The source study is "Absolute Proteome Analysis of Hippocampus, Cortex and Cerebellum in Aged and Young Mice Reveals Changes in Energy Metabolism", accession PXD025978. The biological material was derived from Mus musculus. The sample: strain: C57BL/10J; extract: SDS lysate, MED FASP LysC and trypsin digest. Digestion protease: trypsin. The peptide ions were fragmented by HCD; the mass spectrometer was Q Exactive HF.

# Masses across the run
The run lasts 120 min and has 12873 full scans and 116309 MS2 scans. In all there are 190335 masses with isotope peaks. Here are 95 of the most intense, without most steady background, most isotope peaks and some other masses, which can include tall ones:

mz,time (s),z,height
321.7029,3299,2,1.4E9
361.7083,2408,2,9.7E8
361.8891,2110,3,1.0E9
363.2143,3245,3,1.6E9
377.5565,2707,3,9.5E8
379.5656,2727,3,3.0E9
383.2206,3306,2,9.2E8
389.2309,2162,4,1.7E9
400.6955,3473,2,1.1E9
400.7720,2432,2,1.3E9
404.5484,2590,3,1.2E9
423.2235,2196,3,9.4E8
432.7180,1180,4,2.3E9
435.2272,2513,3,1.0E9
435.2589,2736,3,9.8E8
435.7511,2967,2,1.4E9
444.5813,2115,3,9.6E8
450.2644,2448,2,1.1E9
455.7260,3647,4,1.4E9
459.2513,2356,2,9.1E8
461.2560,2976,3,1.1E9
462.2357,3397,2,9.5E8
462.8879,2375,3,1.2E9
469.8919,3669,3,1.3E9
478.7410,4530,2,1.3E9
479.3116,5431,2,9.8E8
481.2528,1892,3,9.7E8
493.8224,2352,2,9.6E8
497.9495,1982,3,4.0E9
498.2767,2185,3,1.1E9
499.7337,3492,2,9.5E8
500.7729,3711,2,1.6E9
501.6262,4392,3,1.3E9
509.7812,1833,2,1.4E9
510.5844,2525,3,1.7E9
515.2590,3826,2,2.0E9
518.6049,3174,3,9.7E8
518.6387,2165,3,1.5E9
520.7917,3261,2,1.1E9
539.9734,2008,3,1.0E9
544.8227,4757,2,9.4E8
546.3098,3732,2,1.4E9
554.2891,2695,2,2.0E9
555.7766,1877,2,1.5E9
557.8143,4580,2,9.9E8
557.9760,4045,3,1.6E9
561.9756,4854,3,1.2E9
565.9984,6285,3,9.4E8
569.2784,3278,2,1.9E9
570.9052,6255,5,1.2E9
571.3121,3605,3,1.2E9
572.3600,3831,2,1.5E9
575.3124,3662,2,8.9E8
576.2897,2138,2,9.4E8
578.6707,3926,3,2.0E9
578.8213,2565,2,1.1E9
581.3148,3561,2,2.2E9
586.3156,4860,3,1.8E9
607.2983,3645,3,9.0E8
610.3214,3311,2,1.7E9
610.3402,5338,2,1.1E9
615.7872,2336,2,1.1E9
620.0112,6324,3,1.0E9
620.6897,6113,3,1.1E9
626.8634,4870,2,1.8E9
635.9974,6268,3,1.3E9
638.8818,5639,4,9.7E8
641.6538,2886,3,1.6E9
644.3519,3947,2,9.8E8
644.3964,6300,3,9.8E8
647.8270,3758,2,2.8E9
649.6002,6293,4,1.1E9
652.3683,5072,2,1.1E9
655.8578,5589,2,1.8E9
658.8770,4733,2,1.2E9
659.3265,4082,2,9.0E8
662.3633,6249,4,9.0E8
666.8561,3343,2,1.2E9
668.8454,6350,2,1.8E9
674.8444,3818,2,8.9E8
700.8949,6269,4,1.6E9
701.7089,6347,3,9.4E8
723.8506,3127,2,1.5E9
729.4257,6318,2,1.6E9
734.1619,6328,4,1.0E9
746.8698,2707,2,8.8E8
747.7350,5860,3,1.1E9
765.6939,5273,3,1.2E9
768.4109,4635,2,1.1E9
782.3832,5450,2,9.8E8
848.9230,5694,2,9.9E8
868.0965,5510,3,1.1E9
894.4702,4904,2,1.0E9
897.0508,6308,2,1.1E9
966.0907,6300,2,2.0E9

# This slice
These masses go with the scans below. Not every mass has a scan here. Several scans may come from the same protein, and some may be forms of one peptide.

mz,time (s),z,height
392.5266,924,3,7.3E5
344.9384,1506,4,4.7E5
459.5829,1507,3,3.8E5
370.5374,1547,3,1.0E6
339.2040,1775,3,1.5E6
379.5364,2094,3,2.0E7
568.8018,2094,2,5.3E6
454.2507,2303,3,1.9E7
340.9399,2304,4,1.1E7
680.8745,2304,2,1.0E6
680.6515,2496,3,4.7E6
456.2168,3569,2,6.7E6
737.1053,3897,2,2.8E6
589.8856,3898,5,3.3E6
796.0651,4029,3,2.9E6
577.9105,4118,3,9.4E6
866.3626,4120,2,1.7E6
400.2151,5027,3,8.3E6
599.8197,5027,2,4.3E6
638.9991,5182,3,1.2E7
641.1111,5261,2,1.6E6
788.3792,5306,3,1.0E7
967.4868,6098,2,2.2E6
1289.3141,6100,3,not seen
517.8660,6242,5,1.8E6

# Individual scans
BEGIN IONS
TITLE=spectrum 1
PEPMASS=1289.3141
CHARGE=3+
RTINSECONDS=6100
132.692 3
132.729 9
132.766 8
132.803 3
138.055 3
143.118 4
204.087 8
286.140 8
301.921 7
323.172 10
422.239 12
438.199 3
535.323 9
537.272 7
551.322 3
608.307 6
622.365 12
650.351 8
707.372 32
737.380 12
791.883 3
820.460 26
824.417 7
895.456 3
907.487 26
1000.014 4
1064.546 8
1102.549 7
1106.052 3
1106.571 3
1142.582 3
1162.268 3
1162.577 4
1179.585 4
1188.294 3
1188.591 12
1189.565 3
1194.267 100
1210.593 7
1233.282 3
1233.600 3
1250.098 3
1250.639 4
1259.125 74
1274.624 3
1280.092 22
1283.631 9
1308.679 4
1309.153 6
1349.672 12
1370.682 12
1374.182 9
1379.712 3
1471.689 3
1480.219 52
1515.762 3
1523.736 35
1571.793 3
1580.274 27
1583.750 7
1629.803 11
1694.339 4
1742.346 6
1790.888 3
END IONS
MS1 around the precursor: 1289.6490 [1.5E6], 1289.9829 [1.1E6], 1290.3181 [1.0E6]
Best candidate: GIDPPQVLSPDMVPPSERGTPIPDSSSTLASGEFTGVK (prob. 0.90)
Source protein: Epidermal growth factor receptor substrate 15-like 1 (Eps15l1, Q60902)
Peak identities: 143.118 [a2] | 286.140 [b3] | 323.172 [int(PPQ)] | 422.239 [int(PPQV)] | 438.199 [int(DPPQ)] | 535.323 [int(PPQVL)] | 551.322 [y5] | 608.307 [b6] | 707.372 [b7] | 737.380 [y7] | 791.883 [y16++] | 820.460 [b8] | 824.417 [y8] | 895.456 [y9] | 907.487 [b9] | 1102.549 [b11-NH3] | 1142.582 [b22++] | 1179.585 [y12-NH3] | 1194.267 [y35+++] | 1210.593 [y24++] | 1233.600 [b12-NH3] | 1250.098 [y25-H2O++] | 1259.125 [y25++] | 1283.631 [y13] | 1308.679 [y26++] | 1349.672 [b13] | 1370.682 [y14] | 1374.182 [y27++] | 1471.689 [y29-NH3++] | 1480.219 [y29++] | 1523.736 [y30++] | 1571.793 [y31-NH3++] | 1580.274 [y31++] | 1629.803 [y32++] | 1742.346 [y34++] | 1790.888 [y35++]

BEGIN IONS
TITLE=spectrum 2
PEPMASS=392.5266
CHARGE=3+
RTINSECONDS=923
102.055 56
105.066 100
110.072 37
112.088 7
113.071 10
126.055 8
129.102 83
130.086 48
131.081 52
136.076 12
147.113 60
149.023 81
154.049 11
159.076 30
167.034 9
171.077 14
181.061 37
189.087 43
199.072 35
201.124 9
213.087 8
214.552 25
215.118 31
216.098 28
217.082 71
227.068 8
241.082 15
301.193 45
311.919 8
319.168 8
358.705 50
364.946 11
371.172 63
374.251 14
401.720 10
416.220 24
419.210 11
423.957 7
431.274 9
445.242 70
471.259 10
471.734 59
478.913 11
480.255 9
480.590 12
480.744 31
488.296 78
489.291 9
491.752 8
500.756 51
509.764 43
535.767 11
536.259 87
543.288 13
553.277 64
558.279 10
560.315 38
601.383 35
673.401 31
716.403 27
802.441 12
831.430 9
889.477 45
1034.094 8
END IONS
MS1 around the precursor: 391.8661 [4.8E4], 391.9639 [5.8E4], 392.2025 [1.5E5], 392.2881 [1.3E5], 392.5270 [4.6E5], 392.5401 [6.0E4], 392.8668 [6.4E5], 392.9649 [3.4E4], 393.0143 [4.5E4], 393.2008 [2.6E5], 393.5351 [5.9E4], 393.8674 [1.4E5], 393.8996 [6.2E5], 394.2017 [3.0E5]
Best candidate: SQEDDLNRAK (prob. 0.99)
Source protein: Epidermal growth factor receptor substrate 15-like 1 (Eps15l1, Q60902)
Peak identities: 102.055 [imm. E] | 112.088 [imm. R-NH3] | 129.102 [y1-H2O] | 130.086 [y1-NH3] | 147.113 [y1] | 199.072 [b2-NH3] | 201.124 [y2-NH3] | 216.098 [b2] | 301.193 [y5++] | 358.705 [y6++] | 374.251 [y3] | 416.220 [y7++] | 471.734 [y8-H2O++] | 480.744 [y8++] | 488.296 [y4] | 535.767 [y9-H2O++] | 536.259 [y9-NH3++] | 601.383 [y5] | 716.403 [y6] | 831.430 [y7]

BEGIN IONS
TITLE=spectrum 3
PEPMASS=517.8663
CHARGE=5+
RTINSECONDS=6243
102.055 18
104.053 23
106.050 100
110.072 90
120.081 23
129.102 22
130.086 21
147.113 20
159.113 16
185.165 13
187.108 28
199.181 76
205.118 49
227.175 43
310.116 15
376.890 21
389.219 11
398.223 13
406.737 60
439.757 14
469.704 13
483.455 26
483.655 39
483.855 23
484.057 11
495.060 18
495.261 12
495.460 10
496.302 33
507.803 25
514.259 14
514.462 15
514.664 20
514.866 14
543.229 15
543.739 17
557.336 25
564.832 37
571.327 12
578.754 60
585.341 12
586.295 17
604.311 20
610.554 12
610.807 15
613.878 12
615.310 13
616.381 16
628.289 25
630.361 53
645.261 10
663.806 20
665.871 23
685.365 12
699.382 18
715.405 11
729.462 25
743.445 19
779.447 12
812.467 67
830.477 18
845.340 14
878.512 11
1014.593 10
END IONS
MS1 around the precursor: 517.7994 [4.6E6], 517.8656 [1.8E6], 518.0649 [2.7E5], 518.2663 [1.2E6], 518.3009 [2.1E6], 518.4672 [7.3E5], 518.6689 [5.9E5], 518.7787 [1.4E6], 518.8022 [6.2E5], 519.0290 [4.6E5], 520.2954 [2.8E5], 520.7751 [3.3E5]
Best candidate: DGHLDRDEFAVAMHLVYRALEK (prob. 0.99)
Source protein: Epidermal growth factor receptor substrate 15-like 1 (Eps15l1, Q60902)
Peak identities: 102.055 [imm. E] | 104.053 [imm. M] | 110.072 [imm. H] | 120.081 [imm. F] | 129.102 [y1-H2O] | 130.086 [y1-NH3] | 147.113 [y1] | 310.116 [b3] | 376.890 [y9+++] | 389.219 [int(FAVA)] | 439.757 [y7++] | 469.704 [b8++] | 483.455 [y20^5] | 483.655 [y20^5 isotope] | 483.855 [y20^5 2nd isotope] | 484.057 [y20^5 3rd isotope] | 496.302 [y8++] | 514.259 [p-H2O^5] | 514.462 [p-NH3^5] | 514.664 [p-NH3^5 isotope] | 514.866 [p-NH3^5 2nd isotope] | 543.229 [b9++] | 564.832 [y9++] | 578.754 [b10++] | 616.381 [y5] | 628.289 [b11++] | 630.361 [y10++] | 663.806 [b12++] | 665.871 [y11++] | 715.405 [y12++] | 779.447 [y6] | 878.512 [y7]
Probable co-eluting peptide: GHYTEGAELVDAVLDVVRK/4 at m/z 518.53, with 645.261 [b6] | 729.462 [y6] | 845.340 [b8] | 1014.593 [y9]

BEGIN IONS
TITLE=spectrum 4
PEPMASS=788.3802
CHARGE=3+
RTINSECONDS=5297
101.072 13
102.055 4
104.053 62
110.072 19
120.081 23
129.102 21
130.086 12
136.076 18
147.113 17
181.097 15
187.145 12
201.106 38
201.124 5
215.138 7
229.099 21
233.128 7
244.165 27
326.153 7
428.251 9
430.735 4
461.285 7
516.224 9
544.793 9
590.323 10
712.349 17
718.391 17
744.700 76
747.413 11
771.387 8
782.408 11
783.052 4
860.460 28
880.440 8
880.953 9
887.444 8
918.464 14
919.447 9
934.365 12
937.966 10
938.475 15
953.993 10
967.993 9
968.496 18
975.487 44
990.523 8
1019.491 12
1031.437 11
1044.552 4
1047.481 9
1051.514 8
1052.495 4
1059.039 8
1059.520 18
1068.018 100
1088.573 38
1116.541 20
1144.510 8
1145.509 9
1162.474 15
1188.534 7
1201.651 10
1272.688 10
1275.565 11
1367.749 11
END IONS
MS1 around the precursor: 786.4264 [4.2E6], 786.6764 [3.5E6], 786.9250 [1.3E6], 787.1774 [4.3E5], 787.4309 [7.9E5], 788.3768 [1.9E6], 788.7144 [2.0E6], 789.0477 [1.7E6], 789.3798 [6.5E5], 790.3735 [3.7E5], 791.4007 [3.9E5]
Best candidate: MPPYDEETQAIIDAAQEARSK (prob. 0.99)
Source protein: Glucosidase 2 subunit beta (Prkcsh, O08795)
Peak identities: 101.072 [imm. Q] | 102.055 [imm. E] | 104.053 [imm. M] | 129.102 [y1-H2O] | 130.086 [y1-NH3] | 136.076 [imm. Y] | 147.113 [y1] | 201.106 [a2] | 229.099 [b2] | 326.153 [b3] | 430.735 [y8++] | 461.285 [y4] | 544.793 [y10++] | 590.323 [y5] | 712.349 [y19+++] | 718.391 [y6] | 744.700 [y20+++] | 860.460 [y8] | 880.440 [y16++] | 937.966 [y17++] | 938.475 [y17++ isotope] | 975.487 [y9] | 1019.491 [y18++] | 1059.520 [y19-NH3++] | 1068.018 [y19++] | 1088.573 [y10] | 1116.541 [y20++] | 1162.474 [b10] | 1201.651 [y11] | 1272.688 [y12] | 1275.565 [b11]

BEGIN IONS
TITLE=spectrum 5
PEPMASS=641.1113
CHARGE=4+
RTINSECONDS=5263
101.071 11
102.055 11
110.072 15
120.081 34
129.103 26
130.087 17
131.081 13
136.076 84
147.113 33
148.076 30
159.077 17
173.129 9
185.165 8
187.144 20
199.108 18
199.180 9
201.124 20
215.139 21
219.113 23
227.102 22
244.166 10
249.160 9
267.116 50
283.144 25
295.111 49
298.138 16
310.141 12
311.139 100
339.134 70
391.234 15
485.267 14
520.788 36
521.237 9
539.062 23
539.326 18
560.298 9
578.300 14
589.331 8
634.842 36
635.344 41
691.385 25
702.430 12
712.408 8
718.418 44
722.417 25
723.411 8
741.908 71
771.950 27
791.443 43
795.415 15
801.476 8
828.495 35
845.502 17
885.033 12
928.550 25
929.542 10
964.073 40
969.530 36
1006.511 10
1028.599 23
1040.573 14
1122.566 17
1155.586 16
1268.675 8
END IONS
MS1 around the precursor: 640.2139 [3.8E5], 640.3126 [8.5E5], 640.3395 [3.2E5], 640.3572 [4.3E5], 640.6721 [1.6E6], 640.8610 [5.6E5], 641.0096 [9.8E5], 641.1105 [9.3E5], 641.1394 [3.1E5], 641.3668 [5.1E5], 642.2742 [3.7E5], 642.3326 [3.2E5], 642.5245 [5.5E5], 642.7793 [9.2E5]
Best candidate: YMLPEASILVTTRPSTISRIPSK with an M+1 precursor (prob. 0.90)
Source protein: NLR family member X1 (Nlrx1, Q3TL44)
Peak identities: 102.055 [imm. E] | 129.103 [y1-H2O] | 130.087 [y1-NH3] | 136.076 [imm. Y] | 147.113 [y1] | 267.116 [a2] | 295.111 [b2] | 298.138 [int(PEA)] | 539.062 [y20++++] | 718.418 [y20+++] | 722.417 [y13++] | 771.950 [y14++] | 828.495 [y15++] | 885.033 [y16++] | 928.550 [y17++] | 964.073 [y18++] | 1028.599 [y19++]

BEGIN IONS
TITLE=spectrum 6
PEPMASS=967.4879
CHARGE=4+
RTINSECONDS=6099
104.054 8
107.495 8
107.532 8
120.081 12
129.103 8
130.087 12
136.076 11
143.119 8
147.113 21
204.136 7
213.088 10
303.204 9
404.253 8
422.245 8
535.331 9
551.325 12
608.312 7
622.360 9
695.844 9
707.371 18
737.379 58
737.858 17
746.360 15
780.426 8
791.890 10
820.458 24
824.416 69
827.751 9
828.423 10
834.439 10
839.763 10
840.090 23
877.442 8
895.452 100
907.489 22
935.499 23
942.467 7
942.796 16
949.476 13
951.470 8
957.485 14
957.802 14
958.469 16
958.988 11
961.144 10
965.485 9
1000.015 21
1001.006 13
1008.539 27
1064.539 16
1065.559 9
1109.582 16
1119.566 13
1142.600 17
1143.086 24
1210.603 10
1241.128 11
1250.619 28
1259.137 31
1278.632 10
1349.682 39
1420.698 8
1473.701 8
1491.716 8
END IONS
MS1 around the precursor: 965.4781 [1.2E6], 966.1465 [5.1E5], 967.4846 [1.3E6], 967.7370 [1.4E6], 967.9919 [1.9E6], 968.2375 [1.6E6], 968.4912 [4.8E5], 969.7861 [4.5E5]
Best candidate: GIDPPQVLSPDMVPPSERGTPIPDSSSTLASGEFTGVK with an M+1 precursor (prob. 0.99)
Source protein: Epidermal growth factor receptor substrate 15-like 1 (Eps15l1, Q60902)
Peak identities: 104.054 [imm. M] | 120.081 [imm. F] | 129.103 [y1-H2O] | 130.087 [y1-NH3] | 143.119 [a2] | 147.113 [y1] | 213.088 [int(DP)] | 303.204 [y3] | 404.253 [y4] | 551.325 [y5] | 608.312 [b6] | 622.360 [int(PPQVLS)] | 707.371 [b7] | 737.379 [y7] | 791.890 [y16++] | 820.458 [b8] | 824.416 [y8] | 839.763 [y25+++] | 877.442 [y9-H2O] | 895.452 [y9] | 907.489 [b9] | 949.476 [b18-H2O++] | 958.469 [b18++] | 1008.539 [y10] | 1109.582 [y11] | 1119.566 [b11] | 1142.600 [b22++] | 1210.603 [y24++] | 1250.619 [b12] | 1259.137 [y25++] | 1349.682 [b13] | 1420.698 [b28-H2O++]

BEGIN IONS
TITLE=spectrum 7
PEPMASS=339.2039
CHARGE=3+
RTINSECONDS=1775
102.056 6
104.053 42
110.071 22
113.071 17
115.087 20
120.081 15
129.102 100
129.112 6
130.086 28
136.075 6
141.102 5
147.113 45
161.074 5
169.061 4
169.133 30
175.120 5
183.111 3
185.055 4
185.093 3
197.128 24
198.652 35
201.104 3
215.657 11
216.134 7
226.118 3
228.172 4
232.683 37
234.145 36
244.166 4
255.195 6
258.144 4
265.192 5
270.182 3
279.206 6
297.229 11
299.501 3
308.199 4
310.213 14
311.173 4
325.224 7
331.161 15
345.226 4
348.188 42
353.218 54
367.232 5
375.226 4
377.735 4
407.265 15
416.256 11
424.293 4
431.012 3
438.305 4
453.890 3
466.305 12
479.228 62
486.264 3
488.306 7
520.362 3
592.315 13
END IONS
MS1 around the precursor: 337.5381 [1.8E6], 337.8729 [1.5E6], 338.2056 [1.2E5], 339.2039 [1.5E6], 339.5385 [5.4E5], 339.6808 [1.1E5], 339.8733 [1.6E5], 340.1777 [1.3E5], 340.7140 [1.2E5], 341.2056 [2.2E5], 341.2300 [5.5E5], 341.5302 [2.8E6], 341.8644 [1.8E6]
Best candidate: VKPVLMNSK (prob. 0.98)
Source protein: Epidermal growth factor receptor substrate 15-like 1 (Eps15l1, Q60902)
Peak identities: 104.053 [imm. M] | 129.102 [y1-H2O] | 130.086 [y1-NH3] | 147.113 [y1] | 216.134 [y2-H2O] | 228.172 [b2] | 234.145 [y2] | 297.229 [a3] | 308.199 [b3-NH3] | 310.213 [int(PVL)] | 325.224 [b3] | 331.161 [y3-NH3] | 348.188 [y3] | 407.265 [b4-NH3] | 424.293 [b4] | 438.305 [int(KPVL)] | 479.228 [y4] | 592.315 [y5]

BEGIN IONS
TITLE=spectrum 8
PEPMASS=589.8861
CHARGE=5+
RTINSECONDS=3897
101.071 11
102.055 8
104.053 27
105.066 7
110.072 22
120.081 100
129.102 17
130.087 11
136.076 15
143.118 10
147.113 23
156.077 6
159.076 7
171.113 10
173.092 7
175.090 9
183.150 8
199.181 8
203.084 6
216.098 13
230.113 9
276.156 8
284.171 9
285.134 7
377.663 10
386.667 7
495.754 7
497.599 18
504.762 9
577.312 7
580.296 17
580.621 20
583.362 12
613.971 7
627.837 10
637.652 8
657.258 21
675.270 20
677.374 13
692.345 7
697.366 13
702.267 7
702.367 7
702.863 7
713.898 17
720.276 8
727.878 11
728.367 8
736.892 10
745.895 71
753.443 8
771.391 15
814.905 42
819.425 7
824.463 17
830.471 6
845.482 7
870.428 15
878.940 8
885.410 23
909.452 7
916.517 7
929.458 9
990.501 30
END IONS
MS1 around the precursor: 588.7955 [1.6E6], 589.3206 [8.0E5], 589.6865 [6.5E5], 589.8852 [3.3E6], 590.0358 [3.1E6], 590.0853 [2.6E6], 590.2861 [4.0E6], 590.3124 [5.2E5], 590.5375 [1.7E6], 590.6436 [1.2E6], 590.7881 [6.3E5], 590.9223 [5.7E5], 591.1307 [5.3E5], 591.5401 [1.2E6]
Best candidate: FHDTSSPLMATQSSAETHWAVRVEEK with an M+1 precursor (prob. 0.99)
Source protein: Epidermal growth factor receptor substrate 15-like 1 (Eps15l1, Q60902)
Peak identities: 101.071 [imm. Q] | 102.055 [imm. E] | 104.053 [imm. M] | 110.072 [imm. H] | 120.081 [imm. F] | 129.102 [y1-H2O] | 130.087 [y1-NH3] | 143.118 [int(AV-CO)] | 147.113 [y1] | 159.076 [int(SA)] | 171.113 [int(AV)] | 173.092 [int(AT)] | 175.090 [int(MA-CO)] | 203.084 [int(MA)] | 216.098 [int(QS)] | 230.113 [int(TQ)] | 276.156 [y2] | 285.134 [b2] | 377.663 [b7-H2O++] | 386.667 [b7++] | 577.312 [y9++] | 627.837 [y10++] | 657.258 [b6-H2O] | 675.270 [b6] | 692.345 [y11++] | 727.878 [y12++] | 771.391 [y13++] | 814.905 [y14++] | 830.471 [y7] | 870.428 [y15-NH3++] | 878.940 [y15++] | 885.410 [b8] | 929.458 [y16++]

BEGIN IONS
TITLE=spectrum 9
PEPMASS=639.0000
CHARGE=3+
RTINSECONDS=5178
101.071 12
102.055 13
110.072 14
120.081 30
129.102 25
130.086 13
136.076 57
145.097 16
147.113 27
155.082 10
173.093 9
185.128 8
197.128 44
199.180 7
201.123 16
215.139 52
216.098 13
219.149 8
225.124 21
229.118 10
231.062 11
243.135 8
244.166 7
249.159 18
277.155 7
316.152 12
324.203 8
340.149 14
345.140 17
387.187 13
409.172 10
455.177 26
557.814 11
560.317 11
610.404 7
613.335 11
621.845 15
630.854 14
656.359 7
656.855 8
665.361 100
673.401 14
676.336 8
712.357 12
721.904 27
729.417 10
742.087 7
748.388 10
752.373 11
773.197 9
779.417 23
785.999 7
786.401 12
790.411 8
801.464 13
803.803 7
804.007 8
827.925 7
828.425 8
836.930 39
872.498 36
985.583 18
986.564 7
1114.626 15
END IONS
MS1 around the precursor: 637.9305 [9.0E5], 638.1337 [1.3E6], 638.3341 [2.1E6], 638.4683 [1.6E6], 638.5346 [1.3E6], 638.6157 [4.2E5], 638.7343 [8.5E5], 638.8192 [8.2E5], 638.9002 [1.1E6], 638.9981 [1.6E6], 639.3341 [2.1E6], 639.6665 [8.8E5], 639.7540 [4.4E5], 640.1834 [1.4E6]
Best candidate: ELDDISQEIAQLQREK (prob. 0.99)
Source protein: Epidermal growth factor receptor substrate 15-like 1 (Eps15l1, Q60902)
Peak identities: 101.071 [imm. Q] | 102.055 [a1] | 129.102 [y1-H2O] | 130.086 [y1-NH3] | 147.113 [y1] | 185.128 [int(IA)] | 201.123 [int(IS)] | 215.139 [a2] | 216.098 [int(SQ)] | 225.124 [b2-H2O] | 229.118 [int(LD)] | 231.062 [int(DD)] | 243.135 [b2] | 316.152 [int(DIS)] | 340.149 [b3-H2O] | 345.140 [int(SQE)] | 455.177 [b4-H2O] | 557.814 [y9++] | 560.317 [y4] | 613.335 [y10-NH3++] | 621.845 [y10++] | 656.359 [y11-H2O++] | 656.855 [y11-H2O++ isotope] | 665.361 [y11++] | 673.401 [y5] | 721.904 [y12++] | 779.417 [y13++] | 801.464 [y6] | 827.925 [y14-H2O++] | 828.425 [y14-NH3++] | 836.930 [y14++] | 872.498 [y7] | 985.583 [y8] | 1114.626 [y9]

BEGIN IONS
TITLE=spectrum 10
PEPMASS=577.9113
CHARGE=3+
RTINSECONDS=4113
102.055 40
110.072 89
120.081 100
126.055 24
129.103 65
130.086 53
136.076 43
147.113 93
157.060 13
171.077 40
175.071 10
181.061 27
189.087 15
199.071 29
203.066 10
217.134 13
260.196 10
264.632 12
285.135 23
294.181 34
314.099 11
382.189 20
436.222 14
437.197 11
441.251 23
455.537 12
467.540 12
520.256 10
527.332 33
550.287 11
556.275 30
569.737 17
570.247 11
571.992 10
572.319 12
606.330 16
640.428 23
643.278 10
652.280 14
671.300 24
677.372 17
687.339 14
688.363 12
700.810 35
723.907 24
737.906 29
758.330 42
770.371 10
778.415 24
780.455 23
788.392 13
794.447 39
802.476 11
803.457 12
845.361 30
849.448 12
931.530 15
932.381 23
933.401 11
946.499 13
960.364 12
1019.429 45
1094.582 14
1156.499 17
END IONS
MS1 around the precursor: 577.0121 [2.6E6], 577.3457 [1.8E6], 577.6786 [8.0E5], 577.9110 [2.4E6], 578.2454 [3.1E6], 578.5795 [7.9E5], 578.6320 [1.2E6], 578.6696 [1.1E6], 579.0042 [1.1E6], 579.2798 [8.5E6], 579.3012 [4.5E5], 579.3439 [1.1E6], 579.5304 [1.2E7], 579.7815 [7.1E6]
Best candidate: ESDPFHSSSSDDFFK (prob. 0.99)
Source protein: Epidermal growth factor receptor substrate 15-like 1 (Eps15l1, Q60902)
Peak identities: 102.055 [a1] | 110.072 [imm. H] | 120.081 [imm. F] | 129.103 [y1-H2O] | 130.086 [y1-NH3] | 147.113 [y1] | 157.060 [int(SS-H2O)] | 175.071 [int(SS)] | 189.087 [a2] | 199.071 [b2-H2O] | 203.066 [int(SD)] | 285.135 [int(FH)] | 294.181 [y2] | 314.099 [b3-H2O] | 382.189 [int(PFH)] | 441.251 [y3] | 467.540 [y12+++] | 556.275 [y4] | 569.737 [y10-H2O++] | 643.278 [y11-H2O++] | 652.280 [y11++] | 671.300 [y5] | 700.810 [y12++] | 758.330 [y6] | 845.361 [y7] | 1019.429 [y9] | 1156.499 [y10]

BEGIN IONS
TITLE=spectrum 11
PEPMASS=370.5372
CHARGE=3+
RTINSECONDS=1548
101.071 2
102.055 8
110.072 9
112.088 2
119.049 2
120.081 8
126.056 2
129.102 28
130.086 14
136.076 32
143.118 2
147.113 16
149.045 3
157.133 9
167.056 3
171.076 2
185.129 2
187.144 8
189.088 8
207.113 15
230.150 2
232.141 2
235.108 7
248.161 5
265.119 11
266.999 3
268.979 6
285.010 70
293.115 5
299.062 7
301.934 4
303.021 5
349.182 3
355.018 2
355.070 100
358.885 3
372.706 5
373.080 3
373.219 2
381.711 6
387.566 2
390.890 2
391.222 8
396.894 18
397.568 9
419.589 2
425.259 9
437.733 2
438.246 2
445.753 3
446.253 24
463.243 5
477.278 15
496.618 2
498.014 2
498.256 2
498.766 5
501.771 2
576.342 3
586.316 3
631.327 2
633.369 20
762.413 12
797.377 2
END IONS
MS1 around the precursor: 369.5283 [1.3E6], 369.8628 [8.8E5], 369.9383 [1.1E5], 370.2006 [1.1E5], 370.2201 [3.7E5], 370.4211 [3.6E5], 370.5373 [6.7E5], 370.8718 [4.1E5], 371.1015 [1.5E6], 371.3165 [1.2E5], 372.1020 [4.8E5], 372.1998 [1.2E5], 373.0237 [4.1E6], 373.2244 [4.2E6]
Best candidate: LAYEGVSSRK (prob. 0.99)
Source protein: NLR family member X1 (Nlrx1, Q3TL44)
Peak identities: 102.055 [imm. E] | 112.088 [imm. R-NH3] | 129.102 [y1-H2O] | 130.086 [y1-NH3] | 136.076 [imm. Y] | 147.113 [y1] | 157.133 [a2] | 185.129 [b2] | 372.706 [y7-H2O++] | 373.219 [y3-NH3] | 381.711 [y7++] | 463.243 [y8++] | 477.278 [y4] | 498.766 [y9++] | 576.342 [y5] | 633.369 [y6] | 762.413 [y7]

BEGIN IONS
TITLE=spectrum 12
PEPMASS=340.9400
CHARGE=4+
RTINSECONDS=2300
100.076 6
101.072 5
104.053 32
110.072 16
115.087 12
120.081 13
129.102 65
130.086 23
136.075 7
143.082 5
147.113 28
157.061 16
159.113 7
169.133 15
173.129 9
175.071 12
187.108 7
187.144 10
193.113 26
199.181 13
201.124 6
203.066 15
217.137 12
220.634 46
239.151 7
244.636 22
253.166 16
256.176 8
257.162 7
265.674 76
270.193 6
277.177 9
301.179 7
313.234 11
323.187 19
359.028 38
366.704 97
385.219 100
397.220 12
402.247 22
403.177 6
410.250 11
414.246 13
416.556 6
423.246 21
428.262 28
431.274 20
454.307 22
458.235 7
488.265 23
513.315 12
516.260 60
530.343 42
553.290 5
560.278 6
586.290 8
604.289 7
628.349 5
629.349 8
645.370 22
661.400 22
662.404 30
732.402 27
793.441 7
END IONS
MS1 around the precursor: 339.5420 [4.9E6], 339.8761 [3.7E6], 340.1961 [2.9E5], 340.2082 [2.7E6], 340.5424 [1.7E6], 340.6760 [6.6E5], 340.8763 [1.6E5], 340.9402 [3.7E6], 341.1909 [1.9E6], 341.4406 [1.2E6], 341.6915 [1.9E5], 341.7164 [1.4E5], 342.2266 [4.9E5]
Best candidate: LRDMLSDVRQK (prob. 0.99)
Source protein: Epidermal growth factor receptor substrate 15-like 1 (Eps15l1, Q60902)
Peak identities: 101.072 [imm. Q] | 104.053 [imm. M] | 129.102 [y1-H2O] | 130.086 [y1-NH3] | 147.113 [y1] | 173.129 [int(LS-CO)] | 175.071 [int(SD-CO)] | 193.113 [b3++] | 201.124 [int(LS)] | 203.066 [int(SD)] | 253.166 [b2-NH3] | 256.176 [int(VR)] | 257.162 [y4-NH3++] | 265.674 [y4++] | 270.193 [b2] | 323.187 [y5++] | 366.704 [y6++] | 385.219 [b3] | 403.177 [int(RDM)] | 414.246 [y3-NH3] | 416.556 [y10+++] | 423.246 [y7++] | 431.274 [y3] | 458.235 [int(SDVR)] | 488.265 [a4] | 513.315 [y4-NH3] | 516.260 [b4] | 530.343 [y4] | 629.349 [b5] | 645.370 [y5] | 732.402 [y6]

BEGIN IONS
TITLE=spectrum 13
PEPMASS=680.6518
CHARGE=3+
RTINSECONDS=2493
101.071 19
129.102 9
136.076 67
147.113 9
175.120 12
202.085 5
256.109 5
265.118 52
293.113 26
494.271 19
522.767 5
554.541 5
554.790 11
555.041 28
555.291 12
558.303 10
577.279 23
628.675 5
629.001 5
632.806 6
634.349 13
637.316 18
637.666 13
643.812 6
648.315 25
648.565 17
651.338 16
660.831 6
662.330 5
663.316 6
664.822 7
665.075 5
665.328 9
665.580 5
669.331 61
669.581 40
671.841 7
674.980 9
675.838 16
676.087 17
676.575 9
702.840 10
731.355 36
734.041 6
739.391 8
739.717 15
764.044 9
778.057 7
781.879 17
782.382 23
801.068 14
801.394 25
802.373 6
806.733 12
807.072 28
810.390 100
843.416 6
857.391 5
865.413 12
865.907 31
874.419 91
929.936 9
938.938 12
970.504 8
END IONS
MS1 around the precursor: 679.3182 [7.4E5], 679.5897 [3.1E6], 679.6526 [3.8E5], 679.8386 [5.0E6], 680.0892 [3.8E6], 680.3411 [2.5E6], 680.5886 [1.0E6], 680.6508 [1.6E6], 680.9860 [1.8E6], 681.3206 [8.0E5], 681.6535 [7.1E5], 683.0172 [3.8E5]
Best candidate: YEQGTGCWQGPNRSTTVR (prob. 0.99)
Source protein: Glucosidase 2 subunit beta (Prkcsh, O08795)
Peak identities: 101.071 [imm. Q] | 136.076 [imm. Y] | 175.120 [y1] | 265.118 [a2] | 293.113 [b2] | 494.271 [y9++] | 558.303 [y10++] | 651.338 [y11++] | 674.980 [p-NH3+++] | 702.840 [y12++] | 731.355 [y13++] | 781.879 [y14++] | 782.382 [y14++ isotope] | 810.390 [y15++] | 865.413 [y16-H2O++] | 865.907 [y16-NH3++] | 874.419 [y16++] | 929.936 [y17-H2O++] | 938.938 [y17++] | 970.504 [y9-NH3]

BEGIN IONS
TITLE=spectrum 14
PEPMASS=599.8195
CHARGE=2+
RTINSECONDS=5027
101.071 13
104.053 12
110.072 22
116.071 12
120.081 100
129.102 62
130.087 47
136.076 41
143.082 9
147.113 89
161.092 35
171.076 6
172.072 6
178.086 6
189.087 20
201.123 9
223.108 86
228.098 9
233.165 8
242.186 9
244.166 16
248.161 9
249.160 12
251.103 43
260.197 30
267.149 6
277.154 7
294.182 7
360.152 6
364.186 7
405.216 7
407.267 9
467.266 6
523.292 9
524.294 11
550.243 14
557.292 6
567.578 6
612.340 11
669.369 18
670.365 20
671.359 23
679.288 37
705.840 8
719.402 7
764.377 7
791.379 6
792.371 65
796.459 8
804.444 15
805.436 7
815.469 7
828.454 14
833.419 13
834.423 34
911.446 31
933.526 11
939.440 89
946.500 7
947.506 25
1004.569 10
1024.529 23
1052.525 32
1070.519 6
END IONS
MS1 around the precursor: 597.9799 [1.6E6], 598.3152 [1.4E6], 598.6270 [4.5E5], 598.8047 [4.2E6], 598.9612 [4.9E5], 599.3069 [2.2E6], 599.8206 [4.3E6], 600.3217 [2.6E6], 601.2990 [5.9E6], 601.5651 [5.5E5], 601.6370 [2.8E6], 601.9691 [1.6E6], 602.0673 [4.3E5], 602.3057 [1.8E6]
Best candidate: MRFDEIFLK (prob. 0.99)
Source protein: Epidermal growth factor receptor substrate 15-like 1 (Eps15l1, Q60902)
Peak identities: 104.053 [imm. M] | 120.081 [imm. F] | 129.102 [y1-H2O] | 130.087 [y1-NH3] | 147.113 [y1] | 242.186 [y2-H2O] | 260.197 [y2] | 407.267 [y3] | 550.243 [b4] | 679.288 [b5] | 764.377 [a6] | 792.371 [b6] | 911.446 [a7] | 939.440 [b7] | 1024.529 [a8] | 1052.525 [b8]

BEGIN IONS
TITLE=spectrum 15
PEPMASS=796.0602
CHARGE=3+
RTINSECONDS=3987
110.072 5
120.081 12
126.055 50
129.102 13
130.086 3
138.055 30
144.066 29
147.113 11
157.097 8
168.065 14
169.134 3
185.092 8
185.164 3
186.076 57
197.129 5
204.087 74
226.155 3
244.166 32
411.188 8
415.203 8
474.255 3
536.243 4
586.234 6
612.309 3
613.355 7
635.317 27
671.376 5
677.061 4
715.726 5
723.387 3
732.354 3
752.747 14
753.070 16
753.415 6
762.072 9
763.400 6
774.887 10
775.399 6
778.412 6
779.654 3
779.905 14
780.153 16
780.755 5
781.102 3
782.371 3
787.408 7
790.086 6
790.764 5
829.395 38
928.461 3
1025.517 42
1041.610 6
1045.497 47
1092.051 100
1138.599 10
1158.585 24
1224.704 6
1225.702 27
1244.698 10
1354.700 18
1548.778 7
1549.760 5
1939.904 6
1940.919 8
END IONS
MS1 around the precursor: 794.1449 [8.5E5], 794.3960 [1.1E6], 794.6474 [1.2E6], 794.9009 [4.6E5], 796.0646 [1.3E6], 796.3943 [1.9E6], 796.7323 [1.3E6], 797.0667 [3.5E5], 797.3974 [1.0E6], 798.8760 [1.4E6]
Best candidate: YRSEVPPTDIPVPEETEPK + O-linked sugar of composition HexNAc1 (+203.079 Da) (site open) (prob. 0.90)
Source protein: Glucosidase 2 subunit beta (Prkcsh, O08795)
Peak identities: 129.102 [y1-H2O] | 130.086 [y1-NH3] | 138.055 [HexNAc fragment] | 144.066 [HexNAc fragment] | 147.113 [y1] | 168.065 [HexNAc-2H2O] | 169.134 [int(VP-CO)] | 186.076 [HexNAc-H2O] | 197.129 [int(VP)] | 204.087 [HexNAc] | 226.155 [y2-H2O] | 244.166 [y2] | 411.188 [int(PPTD)] | 415.203 [y7++] | 474.255 [y4] | 536.243 [b4] | 586.234 [int(PEETE)] | 635.317 [b5] | 774.887 [y14++] | 829.395 [y7] | 928.461 [y8] | 1025.517 [y9] | 1045.497 [b9] | 1092.051 [Y0++] | 1138.599 [y10] | 1158.585 [b10] | 1354.700 [b12] | 1548.778 [y14] | 1939.904 [b17] | 1940.919 [b17 isotope]

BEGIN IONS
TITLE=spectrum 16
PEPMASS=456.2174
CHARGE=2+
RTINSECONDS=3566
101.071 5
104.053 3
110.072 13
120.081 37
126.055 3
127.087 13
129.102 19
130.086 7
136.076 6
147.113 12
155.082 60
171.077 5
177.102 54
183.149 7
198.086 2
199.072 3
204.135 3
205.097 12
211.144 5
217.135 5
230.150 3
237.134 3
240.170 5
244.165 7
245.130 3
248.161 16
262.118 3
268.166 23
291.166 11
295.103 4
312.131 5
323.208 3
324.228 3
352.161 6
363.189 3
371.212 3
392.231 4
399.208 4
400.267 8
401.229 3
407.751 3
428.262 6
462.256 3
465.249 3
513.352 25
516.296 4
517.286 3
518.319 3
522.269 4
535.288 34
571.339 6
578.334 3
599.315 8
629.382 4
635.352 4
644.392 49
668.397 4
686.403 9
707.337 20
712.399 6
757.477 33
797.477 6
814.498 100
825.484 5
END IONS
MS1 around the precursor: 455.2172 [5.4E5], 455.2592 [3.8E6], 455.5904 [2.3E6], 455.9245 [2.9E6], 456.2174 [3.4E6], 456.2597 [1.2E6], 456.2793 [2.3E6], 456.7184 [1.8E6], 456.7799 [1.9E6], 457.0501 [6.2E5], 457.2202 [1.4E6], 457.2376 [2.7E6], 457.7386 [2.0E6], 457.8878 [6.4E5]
Best candidate: GFGDPFSGK (prob. 0.99)
Source protein: Epidermal growth factor receptor substrate 15-like 1 (Eps15l1, Q60902)
Peak identities: 120.081 [imm. F] | 129.102 [y1-H2O] | 130.086 [y1-NH3] | 147.113 [y1] | 177.102 [a2] | 204.135 [y2] | 205.097 [b2] | 262.118 [b3] | 291.166 [y3] | 535.288 [y5] | 707.337 [y7]
Probable co-eluting peptide: QSNPLLIHVDTK/3 at m/z 455.59, with 248.161 [y2] | 363.189 [y3] | 462.256 [y4] | 599.315 [y5] | 712.399 [y6] | 825.484 [y7]

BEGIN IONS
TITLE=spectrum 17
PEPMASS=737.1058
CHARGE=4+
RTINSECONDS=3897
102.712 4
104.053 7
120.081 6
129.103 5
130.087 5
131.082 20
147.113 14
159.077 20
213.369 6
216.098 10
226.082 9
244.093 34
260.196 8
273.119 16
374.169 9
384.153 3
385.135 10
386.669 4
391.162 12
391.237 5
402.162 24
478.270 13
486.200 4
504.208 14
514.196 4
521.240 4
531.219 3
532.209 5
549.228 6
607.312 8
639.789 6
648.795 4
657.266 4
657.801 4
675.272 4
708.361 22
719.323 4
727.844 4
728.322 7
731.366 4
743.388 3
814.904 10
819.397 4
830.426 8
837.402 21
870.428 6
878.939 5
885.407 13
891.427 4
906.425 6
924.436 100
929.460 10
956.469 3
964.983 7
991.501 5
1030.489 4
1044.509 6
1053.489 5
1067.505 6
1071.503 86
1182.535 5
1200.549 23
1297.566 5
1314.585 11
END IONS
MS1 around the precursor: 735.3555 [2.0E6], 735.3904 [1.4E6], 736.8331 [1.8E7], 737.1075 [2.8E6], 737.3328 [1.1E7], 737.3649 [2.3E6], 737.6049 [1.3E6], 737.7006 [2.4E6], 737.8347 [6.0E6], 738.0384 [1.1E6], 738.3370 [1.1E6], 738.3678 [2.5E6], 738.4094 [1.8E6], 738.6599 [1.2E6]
Best candidate: FHDTSSPLMATQSSAETHWAVRVEEK with an M+1 precursor (prob. 0.90)
Source protein: Epidermal growth factor receptor substrate 15-like 1 (Eps15l1, Q60902)
Peak identities: 104.053 [imm. M] | 120.081 [imm. F] | 129.103 [y1-H2O] | 130.087 [y1-NH3] | 147.113 [y1] | 386.669 [b7++] | 657.266 [b6-H2O] | 675.272 [b6] | 814.904 [y14++] | 870.428 [y15-NH3++] | 878.939 [y15++] | 885.407 [b8] | 929.460 [y16++] | 956.469 [y17-NH3++] | 964.983 [y17++] | 1030.489 [y18++]

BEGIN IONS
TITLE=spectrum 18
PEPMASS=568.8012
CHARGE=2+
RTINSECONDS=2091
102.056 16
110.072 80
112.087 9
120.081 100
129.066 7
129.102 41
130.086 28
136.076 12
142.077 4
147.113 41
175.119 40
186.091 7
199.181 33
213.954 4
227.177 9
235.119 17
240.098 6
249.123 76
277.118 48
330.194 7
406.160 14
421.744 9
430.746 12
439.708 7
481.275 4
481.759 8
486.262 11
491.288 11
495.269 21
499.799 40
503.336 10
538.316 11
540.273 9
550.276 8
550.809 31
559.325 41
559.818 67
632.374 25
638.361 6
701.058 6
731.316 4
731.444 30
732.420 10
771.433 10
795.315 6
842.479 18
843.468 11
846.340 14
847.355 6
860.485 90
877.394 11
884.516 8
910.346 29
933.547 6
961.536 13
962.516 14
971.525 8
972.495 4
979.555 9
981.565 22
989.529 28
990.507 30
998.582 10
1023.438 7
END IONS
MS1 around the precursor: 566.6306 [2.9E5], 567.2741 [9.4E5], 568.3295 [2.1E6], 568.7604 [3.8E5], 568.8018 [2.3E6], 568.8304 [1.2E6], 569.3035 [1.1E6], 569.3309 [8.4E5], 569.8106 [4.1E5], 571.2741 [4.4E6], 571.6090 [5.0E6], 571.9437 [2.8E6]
Best candidate: FEEVERSLK (prob. 0.99)
Source protein: Glucosidase 2 subunit beta (Prkcsh, O08795)
Peak identities: 102.056 [imm. E] | 112.087 [imm. R-NH3] | 120.081 [imm. F] | 129.102 [y1-H2O] | 130.086 [y1-NH3] | 147.113 [y1] | 249.123 [a2] | 277.118 [b2] | 406.160 [b3] | 421.744 [y7-H2O++] | 430.746 [y7++] | 486.262 [y8-H2O++] | 495.269 [y8++] | 503.336 [y4] | 632.374 [y5] | 731.444 [y6] | 842.479 [y7-H2O] | 843.468 [y7-NH3] | 860.485 [y7] | 971.525 [y8-H2O] | 989.529 [y8]

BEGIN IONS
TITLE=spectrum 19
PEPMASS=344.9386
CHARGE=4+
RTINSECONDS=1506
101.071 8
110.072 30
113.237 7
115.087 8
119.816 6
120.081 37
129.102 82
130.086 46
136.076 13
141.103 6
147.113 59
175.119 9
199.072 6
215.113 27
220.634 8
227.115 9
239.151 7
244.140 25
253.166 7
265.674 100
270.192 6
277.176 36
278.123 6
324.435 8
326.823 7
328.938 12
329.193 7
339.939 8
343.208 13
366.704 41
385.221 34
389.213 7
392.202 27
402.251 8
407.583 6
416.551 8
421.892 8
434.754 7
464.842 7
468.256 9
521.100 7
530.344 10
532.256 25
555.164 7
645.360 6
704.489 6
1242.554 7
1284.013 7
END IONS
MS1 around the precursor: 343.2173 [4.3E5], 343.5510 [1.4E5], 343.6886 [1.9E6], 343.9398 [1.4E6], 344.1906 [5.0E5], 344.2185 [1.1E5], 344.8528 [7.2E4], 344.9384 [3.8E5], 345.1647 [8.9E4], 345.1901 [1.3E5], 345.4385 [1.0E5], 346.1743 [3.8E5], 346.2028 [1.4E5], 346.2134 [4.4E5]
Against scan 12, this peptide measures about 15.99 Da heavier. The peaks in common include that scan's b2, b3, y1, y4, y4++, y5 and y6++. Moved by the same mass, divided by the ion's charge: that scan's b4 to 532.256, y10+++ to 421.892.
Best candidate: LRDM[+15.9949]LSDVRQK (prob. 0.99)
Source protein: Epidermal growth factor receptor substrate 15-like 1 (Eps15l1, Q60902)
Peak identities: 101.071 [imm. Q] | 129.102 [y1-H2O] | 130.086 [y1-NH3] | 147.113 [y1] | 253.166 [b2-NH3] | 265.674 [y4++] | 270.192 [b2] | 328.938 [p-CH4SO++++] | 329.193 [p-CH4SO++++ isotope] | 366.704 [y6++] | 385.221 [b3] | 421.892 [y10+++] | 468.256 [b4-CH4SO] | 530.344 [y4] | 532.256 [b4] | 645.360 [y5]

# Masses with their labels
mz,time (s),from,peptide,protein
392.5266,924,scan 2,SQEDDLNRAK,Eps15l1
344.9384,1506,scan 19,LRDM[+15.9949]LSDVRQK,Eps15l1
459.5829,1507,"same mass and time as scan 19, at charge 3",LRDM[+15.9949]LSDVRQK,Eps15l1
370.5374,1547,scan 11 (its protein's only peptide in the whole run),LAYEGVSSRK,Nlrx1 (rests on one peptide)
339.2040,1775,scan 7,VKPVLMNSK,Eps15l1
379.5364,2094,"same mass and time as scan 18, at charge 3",FEEVERSLK,Prkcsh
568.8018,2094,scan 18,FEEVERSLK,Prkcsh
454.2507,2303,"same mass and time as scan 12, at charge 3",LRDMLSDVRQK,Eps15l1
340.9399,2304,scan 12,LRDMLSDVRQK,Eps15l1
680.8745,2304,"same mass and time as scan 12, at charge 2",LRDMLSDVRQK,Eps15l1
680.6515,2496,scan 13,YEQGTGCWQGPNRSTTVR,Prkcsh
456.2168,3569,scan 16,GFGDPFSGK,Eps15l1
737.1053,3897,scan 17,FHDTSSPLMATQSSAETHWAVRVEEK with an M+1 precursor,Eps15l1
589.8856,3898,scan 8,FHDTSSPLMATQSSAETHWAVRVEEK with an M+1 precursor,Eps15l1
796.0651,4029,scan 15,"YRSEVPPTDIPVPEETEPK plus O-linked sugar of composition HexNAc1 (+203.079 Da), site not determined",Prkcsh
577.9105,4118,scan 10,ESDPFHSSSSDDFFK,Eps15l1
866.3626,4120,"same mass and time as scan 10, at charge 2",ESDPFHSSSSDDFFK,Eps15l1
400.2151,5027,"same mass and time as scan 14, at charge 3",MRFDEIFLK,Eps15l1
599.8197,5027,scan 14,MRFDEIFLK,Eps15l1
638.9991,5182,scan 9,ELDDISQEIAQLQREK,Eps15l1
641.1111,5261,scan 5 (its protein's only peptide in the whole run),YMLPEASILVTTRPSTISRIPSK with an M+1 precursor,Nlrx1 (rests on one peptide)
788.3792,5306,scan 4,MPPYDEETQAIIDAAQEARSK,Prkcsh
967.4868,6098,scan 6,GIDPPQVLSPDMVPPSERGTPIPDSSSTLASGEFTGVK with an M+1 precursor,Eps15l1
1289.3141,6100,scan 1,GIDPPQVLSPDMVPPSERGTPIPDSSSTLASGEFTGVK,Eps15l1
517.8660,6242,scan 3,DGHLDRDEFAVAMHLVYRALEK,Eps15l1

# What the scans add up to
- Scans 1, 2, 3, 6, 7, 8, 9, 10, 12, 14, 16, 17 and 19: 10 peptides of Epidermal growth factor receptor substrate 15-like 1 (Eps15l1, Q60902). These scans cover residues 103-128, 150-158, 176-197, 275-283, 345-398, 457-467, 491-500, 663-677 and 828-836 of its 907 residues.
- Scans 4, 13, 15 and 18: 4 peptides of Glucosidase 2 subunit beta (Prkcsh, O08795). These scans cover residues 280-298, 349-378 and 458-475 of its 521 residues.
- Scans 5 and 11: 2 peptides of NLR family member X1 (Nlrx1, Q3TL44). These scans cover residues 279-301 and 432-441 of its 975 residues.